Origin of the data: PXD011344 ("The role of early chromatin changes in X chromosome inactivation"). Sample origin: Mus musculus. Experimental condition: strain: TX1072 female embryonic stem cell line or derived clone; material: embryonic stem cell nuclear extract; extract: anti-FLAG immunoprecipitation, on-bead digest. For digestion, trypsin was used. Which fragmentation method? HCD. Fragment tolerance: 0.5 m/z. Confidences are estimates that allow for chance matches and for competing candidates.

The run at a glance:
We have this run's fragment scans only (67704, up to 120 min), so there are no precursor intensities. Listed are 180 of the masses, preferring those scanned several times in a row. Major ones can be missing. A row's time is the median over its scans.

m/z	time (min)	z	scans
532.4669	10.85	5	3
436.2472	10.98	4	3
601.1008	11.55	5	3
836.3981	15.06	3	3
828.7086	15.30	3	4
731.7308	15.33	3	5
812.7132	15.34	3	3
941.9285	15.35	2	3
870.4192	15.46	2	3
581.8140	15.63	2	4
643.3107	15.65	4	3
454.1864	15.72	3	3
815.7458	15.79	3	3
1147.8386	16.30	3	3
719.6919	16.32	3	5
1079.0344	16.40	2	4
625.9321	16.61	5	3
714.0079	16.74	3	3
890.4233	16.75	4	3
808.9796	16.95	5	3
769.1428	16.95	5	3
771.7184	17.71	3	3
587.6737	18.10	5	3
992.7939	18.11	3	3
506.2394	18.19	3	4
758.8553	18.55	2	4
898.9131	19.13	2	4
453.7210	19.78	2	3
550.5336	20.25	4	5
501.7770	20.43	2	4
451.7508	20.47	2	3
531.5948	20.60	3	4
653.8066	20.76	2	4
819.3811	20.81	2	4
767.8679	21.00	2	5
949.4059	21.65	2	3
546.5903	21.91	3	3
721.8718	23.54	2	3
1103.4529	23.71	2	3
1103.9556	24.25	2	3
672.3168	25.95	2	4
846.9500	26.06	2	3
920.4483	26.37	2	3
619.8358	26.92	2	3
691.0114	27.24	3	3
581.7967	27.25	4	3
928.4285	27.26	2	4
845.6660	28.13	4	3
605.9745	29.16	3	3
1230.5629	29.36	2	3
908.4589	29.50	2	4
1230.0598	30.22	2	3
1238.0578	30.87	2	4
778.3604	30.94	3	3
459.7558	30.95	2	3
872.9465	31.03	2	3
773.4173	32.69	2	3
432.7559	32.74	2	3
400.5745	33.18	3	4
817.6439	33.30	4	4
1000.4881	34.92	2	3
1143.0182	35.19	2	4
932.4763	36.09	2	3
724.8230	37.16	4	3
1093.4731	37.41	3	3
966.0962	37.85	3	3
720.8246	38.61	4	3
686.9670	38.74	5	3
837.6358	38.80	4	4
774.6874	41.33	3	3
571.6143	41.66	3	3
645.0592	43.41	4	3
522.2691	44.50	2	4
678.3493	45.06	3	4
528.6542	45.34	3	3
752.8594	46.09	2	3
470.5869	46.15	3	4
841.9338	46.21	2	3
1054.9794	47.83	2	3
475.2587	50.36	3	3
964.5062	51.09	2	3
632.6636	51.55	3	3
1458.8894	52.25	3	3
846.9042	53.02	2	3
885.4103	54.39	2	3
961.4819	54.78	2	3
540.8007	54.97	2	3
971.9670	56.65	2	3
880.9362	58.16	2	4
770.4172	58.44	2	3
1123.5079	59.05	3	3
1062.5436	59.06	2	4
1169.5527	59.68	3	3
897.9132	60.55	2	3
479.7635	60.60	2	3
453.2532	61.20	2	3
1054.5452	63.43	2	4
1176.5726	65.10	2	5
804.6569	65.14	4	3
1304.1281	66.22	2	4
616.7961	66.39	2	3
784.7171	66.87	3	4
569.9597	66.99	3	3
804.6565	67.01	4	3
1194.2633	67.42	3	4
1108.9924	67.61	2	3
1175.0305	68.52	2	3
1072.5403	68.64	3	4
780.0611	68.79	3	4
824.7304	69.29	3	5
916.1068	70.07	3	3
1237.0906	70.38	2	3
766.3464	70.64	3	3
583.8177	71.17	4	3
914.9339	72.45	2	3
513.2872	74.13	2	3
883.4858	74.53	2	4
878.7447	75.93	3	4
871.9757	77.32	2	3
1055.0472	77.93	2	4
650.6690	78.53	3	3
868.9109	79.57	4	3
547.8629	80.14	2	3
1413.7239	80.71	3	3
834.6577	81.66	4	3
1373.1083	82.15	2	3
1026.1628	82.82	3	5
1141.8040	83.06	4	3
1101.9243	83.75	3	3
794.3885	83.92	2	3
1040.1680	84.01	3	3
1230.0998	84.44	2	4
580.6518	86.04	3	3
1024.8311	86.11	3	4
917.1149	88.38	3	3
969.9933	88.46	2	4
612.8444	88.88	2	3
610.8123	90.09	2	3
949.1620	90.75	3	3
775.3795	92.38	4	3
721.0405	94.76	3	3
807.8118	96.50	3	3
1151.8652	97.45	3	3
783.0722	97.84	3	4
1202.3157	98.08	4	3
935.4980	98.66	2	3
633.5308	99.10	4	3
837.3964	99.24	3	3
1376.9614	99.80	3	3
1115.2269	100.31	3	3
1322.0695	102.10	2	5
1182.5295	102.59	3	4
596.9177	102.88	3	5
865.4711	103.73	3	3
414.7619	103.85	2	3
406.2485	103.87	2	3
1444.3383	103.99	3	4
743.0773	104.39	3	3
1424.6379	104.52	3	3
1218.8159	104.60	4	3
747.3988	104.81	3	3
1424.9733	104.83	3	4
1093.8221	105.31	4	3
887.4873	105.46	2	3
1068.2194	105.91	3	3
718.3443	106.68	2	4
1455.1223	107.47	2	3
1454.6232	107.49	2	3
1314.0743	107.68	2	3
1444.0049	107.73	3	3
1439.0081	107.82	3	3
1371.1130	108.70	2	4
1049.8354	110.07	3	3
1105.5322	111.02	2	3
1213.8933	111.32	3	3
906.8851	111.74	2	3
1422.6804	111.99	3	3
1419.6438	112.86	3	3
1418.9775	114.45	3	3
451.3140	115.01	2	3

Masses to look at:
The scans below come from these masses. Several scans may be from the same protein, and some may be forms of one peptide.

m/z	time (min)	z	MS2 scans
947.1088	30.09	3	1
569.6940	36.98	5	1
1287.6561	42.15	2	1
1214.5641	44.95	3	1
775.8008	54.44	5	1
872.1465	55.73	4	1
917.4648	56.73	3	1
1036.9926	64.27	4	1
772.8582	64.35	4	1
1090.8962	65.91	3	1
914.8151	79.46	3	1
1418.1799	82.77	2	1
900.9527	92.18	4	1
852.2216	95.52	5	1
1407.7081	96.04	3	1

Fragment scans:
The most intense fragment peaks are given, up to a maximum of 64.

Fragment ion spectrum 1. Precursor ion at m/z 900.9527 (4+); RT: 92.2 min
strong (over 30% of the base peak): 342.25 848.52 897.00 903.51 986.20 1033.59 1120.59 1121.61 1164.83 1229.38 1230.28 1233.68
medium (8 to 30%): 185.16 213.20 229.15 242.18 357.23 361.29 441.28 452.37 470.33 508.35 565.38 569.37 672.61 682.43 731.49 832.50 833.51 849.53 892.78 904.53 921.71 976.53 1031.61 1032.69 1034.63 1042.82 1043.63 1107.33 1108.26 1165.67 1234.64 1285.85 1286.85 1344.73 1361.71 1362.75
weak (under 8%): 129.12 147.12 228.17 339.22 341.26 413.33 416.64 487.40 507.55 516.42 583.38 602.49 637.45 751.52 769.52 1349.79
Interpreted peaks: 1229.38 b20(2+) | 1033.59 b17-18(2+) | 986.20 b16(2+) | 903.51 y8 | 1164.83 b19(2+) | 1285.85 b21(2+) | 832.50 y7 | 1042.82 b17(2+) | 1031.61 y9 | 1107.33 b18(2+) or y19-18(2+) | 921.71 b15(2+) | 904.53 y8 13C | 1032.69 y9 13C | 452.37 b4-18 or y8(2+) | 470.33 b4 | 833.51 y7 13C | 731.49 y6 | 487.40 y4 | 516.42 y9(2+) | 228.17 b2 | 129.12 a1 | 1349.79 b22(2+) | 413.33 b7(2+) | 637.45 y11(2+) | 602.49 y5 | 341.26 b3
Sequence: RALEQQVEEMRTQLEELEDELQATEDAKLR (99%)

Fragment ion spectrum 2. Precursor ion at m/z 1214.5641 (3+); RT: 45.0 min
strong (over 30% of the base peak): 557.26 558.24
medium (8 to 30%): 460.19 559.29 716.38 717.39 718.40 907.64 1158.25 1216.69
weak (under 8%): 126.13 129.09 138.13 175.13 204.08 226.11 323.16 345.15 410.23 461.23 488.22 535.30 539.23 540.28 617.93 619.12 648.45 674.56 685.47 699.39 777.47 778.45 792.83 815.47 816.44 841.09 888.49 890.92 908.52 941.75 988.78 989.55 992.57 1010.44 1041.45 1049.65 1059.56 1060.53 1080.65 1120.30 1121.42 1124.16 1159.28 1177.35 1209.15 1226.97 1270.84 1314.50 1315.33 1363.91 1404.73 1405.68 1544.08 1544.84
Interpreted peaks: 557.26 y5 | 558.24 y5 13C | 460.19 y4 | 1216.69 b11-18 | 617.93 b11(2+) | 777.47 b6 | 461.23 y4 13C | 539.23 y5-18 | 674.56 b12(2+) | 992.57 b9 | 535.30 b4 | 345.15 y3-18 | 888.49 b8-17 | 685.47 y6 | 648.45 b5 | 1404.73 y26(2+) | 778.45 b6 13C | 129.09 a1
Sequence: RQLHIEGASLELSDDDTESKTSDVNDTQPPQSE (90%)

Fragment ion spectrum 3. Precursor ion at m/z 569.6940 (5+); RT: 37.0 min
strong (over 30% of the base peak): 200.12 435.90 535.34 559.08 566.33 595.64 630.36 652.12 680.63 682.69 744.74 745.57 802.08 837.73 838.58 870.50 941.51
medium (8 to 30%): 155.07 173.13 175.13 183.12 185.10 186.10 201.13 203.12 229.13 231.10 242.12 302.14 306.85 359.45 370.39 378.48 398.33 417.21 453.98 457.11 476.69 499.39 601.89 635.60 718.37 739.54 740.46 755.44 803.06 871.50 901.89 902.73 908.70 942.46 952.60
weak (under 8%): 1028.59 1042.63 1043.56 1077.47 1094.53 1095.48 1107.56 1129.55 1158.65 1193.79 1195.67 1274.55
Interpreted peaks: 680.63 y12(2+) | 837.73 y15(2+) | 559.08 y15(3+) | 802.08 y14(2+) | 595.64 y10(2+) | 566.33 precursor-18(5+) | 870.50 b7 | 200.12 b3(2+) | 435.90 b7(2+) | 744.74 y13(2+) | 652.12 y11(2+) | 535.34 y14(3+) | 941.51 b8 | 635.60 y17(3+) | 755.44 b6 | 718.37 y6 | 601.89 y16(3+) | 871.50 b7 13C | 417.21 y3 | 453.98 y12(3+) | 175.13 y1 | 499.39 a4 | 901.89 y16(2+) | 942.46 b8 13C | 242.12 b2 | 952.60 y17(2+) | 378.48 b6(2+) | 398.33 b3 | 370.39 a3 | 1042.63 b9 | 1107.56 b20(2+)
Sequence: LQRELDDATEANEGLSREVSTLKNR (99%)

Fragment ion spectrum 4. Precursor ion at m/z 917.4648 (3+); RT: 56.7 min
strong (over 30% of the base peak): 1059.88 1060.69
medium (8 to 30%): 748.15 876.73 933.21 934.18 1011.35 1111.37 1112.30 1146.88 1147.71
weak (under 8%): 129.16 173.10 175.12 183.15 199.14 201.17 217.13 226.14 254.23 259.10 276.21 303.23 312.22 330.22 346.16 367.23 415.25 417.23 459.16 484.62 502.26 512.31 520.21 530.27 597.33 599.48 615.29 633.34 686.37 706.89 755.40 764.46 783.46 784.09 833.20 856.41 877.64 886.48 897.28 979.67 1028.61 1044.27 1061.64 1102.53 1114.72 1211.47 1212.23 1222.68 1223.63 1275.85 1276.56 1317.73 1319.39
Interpreted peaks: 1059.88 y20(2+) | 1111.37 y21(2+) | 933.21 y17(2+) | 876.73 y16(2+) | 1146.88 y22(2+) | 748.15 y13(2+) | 1011.35 y19(2+) | 783.46 y14(2+) | 833.20 y15(2+) | 312.22 b3-18 | 175.12 y1 | 633.34 b6 | 1275.85 y24(2+) | 330.22 b3 | 201.17 b2 | 886.48 b9 | 183.15 b2-18 | 459.16 b4 | 615.29 b6-18 | 303.23 y2 | 512.31 b5-18 | 530.27 b5 | 173.10 a2
Sequence: LSEEACPGVLSVAPTVTQPPGREEQR (99%)

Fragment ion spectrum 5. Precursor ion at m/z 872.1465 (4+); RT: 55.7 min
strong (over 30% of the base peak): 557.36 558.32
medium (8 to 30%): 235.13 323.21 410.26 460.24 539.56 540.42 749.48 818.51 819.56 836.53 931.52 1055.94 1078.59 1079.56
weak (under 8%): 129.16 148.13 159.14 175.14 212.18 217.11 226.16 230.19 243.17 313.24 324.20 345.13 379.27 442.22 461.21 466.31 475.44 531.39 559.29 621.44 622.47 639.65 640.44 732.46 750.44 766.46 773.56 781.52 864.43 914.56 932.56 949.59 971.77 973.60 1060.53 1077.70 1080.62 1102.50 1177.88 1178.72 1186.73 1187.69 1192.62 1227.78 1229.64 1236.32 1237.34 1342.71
Against scan 2, this peptide measures about 156.11 Da lighter. Recurring here: scan 2's y4 and y5. Shifted by that mass: that scan's b4 to 379.27 (b3 here), b6 to 621.44 (b5 here), b9 to 836.53 (b8 here).
Interpreted peaks: 557.36 y5 | 558.32 y5 13C | 1078.59 b10 | 1079.56 b10 13C | 235.13 y2 | 836.53 b8 | 460.24 y4 | 818.51 b8-18 | 749.48 b7 | 931.52 b9-18 | 1186.73 b22(2+) | 949.59 b9 | 1060.53 b10-18 | 1236.32 b23(2+) | 148.13 y1 | 461.21 y4 13C | 217.11 y2-18 | 750.44 b7 13C | 621.44 b5 | 379.27 b3 | 732.46 b7-17 | 345.13 y3-18 | 442.22 y4-18 | 773.56 y14(2+) | 1229.64 y11
Sequence: QLHIEGASLELSDDDTESKTSDVNDTQPPQSE (99%)

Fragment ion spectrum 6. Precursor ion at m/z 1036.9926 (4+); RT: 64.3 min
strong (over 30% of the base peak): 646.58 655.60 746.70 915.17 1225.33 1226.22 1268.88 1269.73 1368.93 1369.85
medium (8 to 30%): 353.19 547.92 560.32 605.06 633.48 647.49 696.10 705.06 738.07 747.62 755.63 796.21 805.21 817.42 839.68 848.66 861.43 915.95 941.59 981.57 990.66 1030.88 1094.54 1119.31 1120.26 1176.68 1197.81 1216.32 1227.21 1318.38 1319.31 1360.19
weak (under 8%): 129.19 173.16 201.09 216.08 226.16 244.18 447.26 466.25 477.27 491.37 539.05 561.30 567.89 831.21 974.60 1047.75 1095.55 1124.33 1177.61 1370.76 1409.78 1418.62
Interpreted peaks: 1225.33 y24(2+) | 1268.88 y25(2+) | 746.70 y22(3+) | 655.60 b12(2+) | 1368.93 y27(2+) | 755.63 b14(2+) | 705.06 b13(2+) | 1119.31 y22(2+) | 817.42 y24(3+) | 605.06 b11(2+) | 1318.38 y26(2+) | 848.66 b16(2+) | 805.21 b15(2+) | 1176.68 y10 or y23(2+) | 560.32 y5 | 1094.54 b10 | 861.43 y7 | 547.92 b10(2+) | 353.19 b3 | 990.66 y19(2+) | 981.57 b9 | 491.37 b9(2+) | 447.26 y4 | 974.60 y8 | 1095.55 b10 13C | 1418.62 y28(2+) | 466.25 b4 | 129.19 y1-18 | 216.08 b2 | 561.30 y5 13C
Sequence: TNHIGHTGYLNTVTVSPDGSLCASGGKDGQAMLWDLNEGK picked at isotope +1 (75%); alternatively TNHIGHTGYLNTVTVSPDGSLCASGGKDGQ[Deamidated]AMLWDLNEGK (10%); alternatively something unlisted (15%)
Either deamidation, or the instrument picked a heavier isotope.

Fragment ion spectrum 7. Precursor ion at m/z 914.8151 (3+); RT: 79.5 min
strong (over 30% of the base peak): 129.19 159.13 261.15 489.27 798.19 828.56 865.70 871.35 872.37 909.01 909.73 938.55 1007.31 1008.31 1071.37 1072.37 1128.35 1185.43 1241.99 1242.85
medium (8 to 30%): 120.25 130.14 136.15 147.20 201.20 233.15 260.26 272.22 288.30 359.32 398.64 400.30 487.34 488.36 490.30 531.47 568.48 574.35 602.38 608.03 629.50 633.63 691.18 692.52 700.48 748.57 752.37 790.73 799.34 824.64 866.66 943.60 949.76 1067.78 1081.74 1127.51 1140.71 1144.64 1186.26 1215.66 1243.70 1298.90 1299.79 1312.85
Interpreted peaks: 1007.31 y18(2+) | 1071.37 y19(2+) | 261.15 b2 | 1128.35 b20(2+) | 1185.43 y21(2+) | 129.19 y1-18 | 871.35 y23(3+) | 489.27 b4 | 1241.99 y22(2+) or b22(2+) | 909.01 precursor-18(3+) | 949.76 y17(2+) | 790.73 y21(3+) | 233.15 a2 | 1140.71 b10-18 | 147.20 y1 | 700.48 b12(2+) | 260.26 y2 | 608.03 y11(2+) | 1298.90 b23(2+) | 488.36 y4 | 602.38 b5 | 490.30 b4 13C | 359.32 y3 | 633.63 y17(3+) | 574.35 a5
Sequence: MEIDLKDLEAQIEAANKARDEVIK (99%)

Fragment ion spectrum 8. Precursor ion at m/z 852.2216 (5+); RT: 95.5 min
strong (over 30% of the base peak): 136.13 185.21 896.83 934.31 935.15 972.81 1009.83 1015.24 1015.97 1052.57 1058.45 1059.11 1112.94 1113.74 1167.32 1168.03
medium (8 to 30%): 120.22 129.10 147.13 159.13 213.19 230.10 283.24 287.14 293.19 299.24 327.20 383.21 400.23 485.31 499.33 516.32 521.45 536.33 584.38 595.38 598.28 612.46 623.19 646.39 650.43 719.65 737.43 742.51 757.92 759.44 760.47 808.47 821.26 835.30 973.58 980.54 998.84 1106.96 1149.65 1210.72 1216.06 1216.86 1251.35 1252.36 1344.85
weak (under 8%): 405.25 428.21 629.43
Interpreted peaks: 136.13 immonium Y | 1112.94 y26(3+) | 934.31 y22(3+) or y15(2+) | 1058.45 y25(3+) or b17(2+) | 896.83 y21(3+) | 972.81 y23(3+) | 1167.32 y27(3+) | 1015.24 y24(3+) | 185.21 a2 | 129.10 y1-18 | 1251.35 y20(2+) | 499.33 b5 | 821.26 y13(2+) | 998.84 y16(2+) | 120.22 immonium F | 759.44 b7 | 1216.06 y28(3+) | 213.19 b2 | 757.92 y18(3+) | 612.46 b6 | 1149.65 y9 | 159.13 immonium W | 299.24 a3 | 327.20 b3 | 760.47 b7 13C | 147.13 y1 | 595.38 b6-17 | 584.38 a6 | 536.33 y4 | 405.25 y3-17
Sequence: VINDGLFYYEQDLWTEKFEPEYSQIKQEVENFKK (99%)

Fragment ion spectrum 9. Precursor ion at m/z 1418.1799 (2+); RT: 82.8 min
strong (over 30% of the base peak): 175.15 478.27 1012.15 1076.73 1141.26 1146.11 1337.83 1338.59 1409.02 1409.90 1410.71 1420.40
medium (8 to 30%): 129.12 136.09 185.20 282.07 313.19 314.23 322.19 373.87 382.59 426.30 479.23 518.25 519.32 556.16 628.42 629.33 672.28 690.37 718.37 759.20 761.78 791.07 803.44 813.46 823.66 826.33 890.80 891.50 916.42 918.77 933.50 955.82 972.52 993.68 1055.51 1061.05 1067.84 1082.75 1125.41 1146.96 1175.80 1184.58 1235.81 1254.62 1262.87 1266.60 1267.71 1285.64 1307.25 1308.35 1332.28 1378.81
Interpreted peaks: 1012.15 y16(2+) | 1141.26 y18(2+) | 478.27 y3 | 1076.73 y17(2+) | 175.15 y1 | 1409.02 precursor-18(2+) | 313.19 b3 | 916.42 y7-17 | 813.46 b7 | 1184.58 b10 | 322.19 y2 | 479.23 y3 13C | 185.20 b2 | 1285.64 a11 | 803.44 y6-17 | 1055.51 b9 | 761.78 y12(2+) | 690.37 y5-17 | 826.33 y13(2+) | 933.50 y7 | 426.30 b4
Sequence: IAQLEEELEEEQSNMELLNDRFR (99%)

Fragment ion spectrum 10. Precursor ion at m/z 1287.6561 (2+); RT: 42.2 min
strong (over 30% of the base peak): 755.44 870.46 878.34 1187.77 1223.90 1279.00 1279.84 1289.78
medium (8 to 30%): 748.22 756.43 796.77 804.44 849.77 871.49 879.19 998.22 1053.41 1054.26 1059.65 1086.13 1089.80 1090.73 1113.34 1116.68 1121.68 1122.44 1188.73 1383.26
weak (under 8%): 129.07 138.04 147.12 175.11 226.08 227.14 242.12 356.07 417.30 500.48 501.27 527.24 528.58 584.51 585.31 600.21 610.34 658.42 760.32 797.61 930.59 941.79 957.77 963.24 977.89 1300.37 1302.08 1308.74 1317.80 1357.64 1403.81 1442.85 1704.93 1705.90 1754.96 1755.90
Relative to scan 3, the neutral mass is about 270.14 Da lighter. Shared peaks include scan 3's b6 and b7. Shifted by that mass: that scan's y3 to 147.12 (y1 here).
Interpreted peaks: 1279.00 precursor-18(2+) | 755.44 b6 | 870.46 b7 | 871.49 b7 13C | 1089.80 y10 | 756.43 b6 13C | 1090.73 y10 13C | 129.07 y1-18 | 1403.81 y13 | 1705.90 y16 13C | 658.42 y6-18 | 1704.93 y16 | 147.12 y1 | 527.24 b4
Sequence: LQRELDDATEANEGLSREVSTLK (90%)

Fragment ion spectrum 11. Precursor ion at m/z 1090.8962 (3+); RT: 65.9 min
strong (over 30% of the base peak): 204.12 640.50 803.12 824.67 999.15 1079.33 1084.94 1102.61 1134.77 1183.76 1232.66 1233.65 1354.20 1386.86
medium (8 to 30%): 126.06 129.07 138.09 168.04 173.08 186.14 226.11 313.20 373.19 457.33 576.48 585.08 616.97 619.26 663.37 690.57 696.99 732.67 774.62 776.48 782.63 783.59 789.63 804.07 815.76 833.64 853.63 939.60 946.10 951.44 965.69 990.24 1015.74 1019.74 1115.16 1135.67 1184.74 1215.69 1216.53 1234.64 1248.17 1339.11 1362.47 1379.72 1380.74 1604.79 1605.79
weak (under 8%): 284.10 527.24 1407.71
Interpreted peaks: 803.12 y14(2+) | 1084.94 precursor-18(3+) | 1232.66 y11 | 824.67 b16-18(2+) | 1233.65 y11 13C | 640.50 b12(2+) | 1215.69 y11-17 | 732.67 b14(2+) | 690.57 y12(2+) or b7-18 | 1019.74 b19(2+) | 696.99 b13(2+) | 853.63 y15(2+) | 776.48 y7 | 833.64 b16(2+) | 663.37 y6 | 129.07 y1-18 | 946.10 b18(2+) | 939.60 y17(2+) | 616.97 y11(2+) | 576.48 y5 or b11(2+) | 1379.72 y12 | 951.44 b9 | 1216.53 y11-17 13C | 457.33 b5 | 1604.79 y14 | 1605.79 y14 13C
Sequence: GTLKGHNGWVTQIATTPQFPDMILSASRDK picked at isotope +1 (85%); alternatively something unlisted (15%)

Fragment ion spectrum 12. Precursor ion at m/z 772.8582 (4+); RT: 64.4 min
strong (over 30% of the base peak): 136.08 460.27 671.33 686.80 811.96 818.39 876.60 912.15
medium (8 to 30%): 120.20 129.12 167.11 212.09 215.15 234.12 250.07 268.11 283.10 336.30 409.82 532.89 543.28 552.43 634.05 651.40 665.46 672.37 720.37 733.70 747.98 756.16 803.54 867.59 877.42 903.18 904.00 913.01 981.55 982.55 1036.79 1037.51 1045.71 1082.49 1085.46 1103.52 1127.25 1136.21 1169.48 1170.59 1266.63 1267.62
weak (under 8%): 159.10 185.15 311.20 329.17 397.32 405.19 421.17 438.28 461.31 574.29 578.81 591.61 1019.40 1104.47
Interpreted peaks: 912.15 b17(2+) | 671.33 y6 | 876.60 b16(2+) | 818.39 y7 | 136.08 immonium Y | 460.27 y4 | 811.96 b15(2+) | 634.05 y11(2+) | 981.55 y8 | 672.37 y6 13C | 1045.71 b20-18(2+) | 1266.63 y11 | 747.98 b14(2+) | 867.59 b16-18(2+) | 336.30 y6(2+) | 1103.52 b11 | 1085.46 b11-18 | 982.55 y8 13C | 409.82 y7(2+) | 234.12 y2 | 1136.21 b21(2+) | 1267.62 y11 13C | 1082.49 y9 | 1169.48 y10 | 120.20 immonium F | 720.37 b7-18 | 129.12 y1-18 | 215.15 a2 | 552.43 b11(2+) | 1127.25 b21-18(2+) | 574.29 y5 | 1104.47 b11 13C | 461.31 y4 13C | 397.32 b4-18
Sequence: ELGDVSHGGHNPFFQEAPSTYFPNPESK (90%)

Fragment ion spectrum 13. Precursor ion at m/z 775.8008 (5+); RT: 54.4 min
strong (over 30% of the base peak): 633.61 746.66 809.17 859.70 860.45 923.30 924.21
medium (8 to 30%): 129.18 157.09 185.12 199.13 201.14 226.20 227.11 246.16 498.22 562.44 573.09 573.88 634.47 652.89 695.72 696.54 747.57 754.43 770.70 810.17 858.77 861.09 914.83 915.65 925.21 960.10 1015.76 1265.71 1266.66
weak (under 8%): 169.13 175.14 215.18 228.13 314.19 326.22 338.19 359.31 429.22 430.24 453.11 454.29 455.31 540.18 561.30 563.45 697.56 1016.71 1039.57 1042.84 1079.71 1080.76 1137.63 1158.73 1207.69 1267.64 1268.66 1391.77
Interpreted peaks: 859.70 y14(2+) | 746.66 y12(2+) or b21-18(3+) | 923.30 b17(2+) | 809.17 b15(2+) | 633.61 y10(2+) | 858.77 b16(2+) | 129.18 y1-18 | 1265.71 y10 | 1266.66 y10 13C | 185.12 b2 | 157.09 a2 | 1080.76 y18(2+) | 1079.71 b20(2+) | 561.30 y4 | 1039.57 y8 | 1158.73 b11
Sequence: ALPKPVEKVPVCEPEVELAEPEPEPELEHVREEK (90%)

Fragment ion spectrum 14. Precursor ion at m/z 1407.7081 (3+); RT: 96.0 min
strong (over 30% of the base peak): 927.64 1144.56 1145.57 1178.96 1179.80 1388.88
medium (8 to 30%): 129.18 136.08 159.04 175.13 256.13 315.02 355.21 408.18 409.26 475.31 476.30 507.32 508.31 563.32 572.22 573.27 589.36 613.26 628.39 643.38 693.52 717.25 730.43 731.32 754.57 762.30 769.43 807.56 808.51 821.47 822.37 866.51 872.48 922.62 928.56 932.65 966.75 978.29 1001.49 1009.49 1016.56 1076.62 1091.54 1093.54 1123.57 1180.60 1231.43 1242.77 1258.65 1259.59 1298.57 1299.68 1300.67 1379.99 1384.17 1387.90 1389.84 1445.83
Interpreted peaks: 1144.56 y10 | 1145.57 y10 13C | 1258.65 y11 | 1259.59 y11 13C | 1123.57 b11 | 1009.49 b10 | 589.36 y5 | 717.25 y6 | 1445.83 b15 | 175.13 y1 | 572.22 y5-17 | 475.31 y4 | 256.13 b3 | 355.21 b4
Sequence: SAPVPVTTQQNPPGAPPNVVWQTPLAWQNPSGWQNQTAR picked at isotope +1 (35%); alternatively SAPVPVTTQQNPPGAPPNVVWQTPLAWQN[Deamidated]PSGWQNQTAR (30%); alternatively SAPVPVTTQQNPPGAPPNVVWQTPLAWQ[Deamidated]NPSGWQNQTAR (10%); alternatively something unlisted (25%)

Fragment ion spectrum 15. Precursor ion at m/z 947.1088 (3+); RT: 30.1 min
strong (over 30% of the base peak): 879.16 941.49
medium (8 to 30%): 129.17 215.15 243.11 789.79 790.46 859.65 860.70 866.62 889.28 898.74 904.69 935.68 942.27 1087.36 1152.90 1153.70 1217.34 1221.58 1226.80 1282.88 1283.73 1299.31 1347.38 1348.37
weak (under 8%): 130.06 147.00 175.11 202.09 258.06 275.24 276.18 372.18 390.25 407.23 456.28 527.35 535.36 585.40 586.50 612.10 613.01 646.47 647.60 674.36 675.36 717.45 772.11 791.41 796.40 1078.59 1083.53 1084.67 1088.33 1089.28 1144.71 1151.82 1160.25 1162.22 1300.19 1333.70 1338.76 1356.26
Interpreted peaks: 941.49 precursor-18(3+) | 879.16 b14(2+) | 215.15 a2 | 866.62 y20(3+) | 1217.34 b19(2+) | 1347.38 b21(2+) | 1282.88 b20(2+) | 243.11 b2 | 1299.31 y20(2+) | 129.17 y1-18 | 1152.90 b18(2+) | 1083.53 y8 | 407.23 y3 | 147.00 y1 | 1160.25 y18(2+) | 258.06 y2-18 | 1084.67 y8 13C | 276.18 y2 | 535.36 y4 | 717.45 b11(2+) | 390.25 b3 | 372.18 b3-18
Sequence: EIFMQVEDERRHADQYKEQMEK (99%)

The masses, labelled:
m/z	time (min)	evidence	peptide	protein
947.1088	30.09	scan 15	EIFMQVEDERRHADQYKEQMEK	Myh10
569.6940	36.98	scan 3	LQRELDDATEANEGLSREVSTLKNR	Myh10
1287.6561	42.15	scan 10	LQRELDDATEANEGLSREVSTLK	Myh10
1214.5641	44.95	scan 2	RQLHIEGASLELSDDDTESKTSDVNDTQPPQSE	Myh10
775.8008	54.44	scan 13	ALPKPVEKVPVCEPEVELAEPEPEPELEHVREEK	Ccnb1
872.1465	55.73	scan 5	QLHIEGASLELSDDDTESKTSDVNDTQPPQSE	Myh10
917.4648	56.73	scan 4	LSEEACPGVLSVAPTVTQPPGREEQR	Akap1
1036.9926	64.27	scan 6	TNHIGHTGYLNTVTVSPDGSLCASGGKDGQAMLWDLNEGK picked at isotope +1 (uncertain)	Rack1
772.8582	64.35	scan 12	ELGDVSHGGHNPFFQEAPSTYFPNPESK	N4bp2
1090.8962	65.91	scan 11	GTLKGHNGWVTQIATTPQFPDMILSASRDK picked at isotope +1	Rack1
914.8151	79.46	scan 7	MEIDLKDLEAQIEAANKARDEVIK	Myh10
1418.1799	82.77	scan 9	IAQLEEELEEEQSNMELLNDRFR	Myh10
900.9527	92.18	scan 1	RALEQQVEEMRTQLEELEDELQATEDAKLR	Myh10
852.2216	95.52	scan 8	VINDGLFYYEQDLWTEKFEPEYSQIKQEVENFKK	Larp1
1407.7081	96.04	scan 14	SAPVPVTTQQNPPGAPPNVVWQTPLAWQNPSGWQNQTAR picked at isotope +1 (only a guess)	Maged1, if the peptide is right

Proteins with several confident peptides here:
- Scans 1, 2, 3, 5, 7, 9, 10 and 15: 8 peptides of Myosin-10 (Myh10, Q61879). These scans cover residues 1535-1564, 1622-1645, 1738-1760, 1853-1874, 1903-1927 and 1944-1976 of its 1976 residues.
- Scans 6 and 11: 2 peptides of Small ribosomal subunit protein RACK1 (Rack1, P68040). These scans cover residues 9-38 and 186-225 of its 317 residues.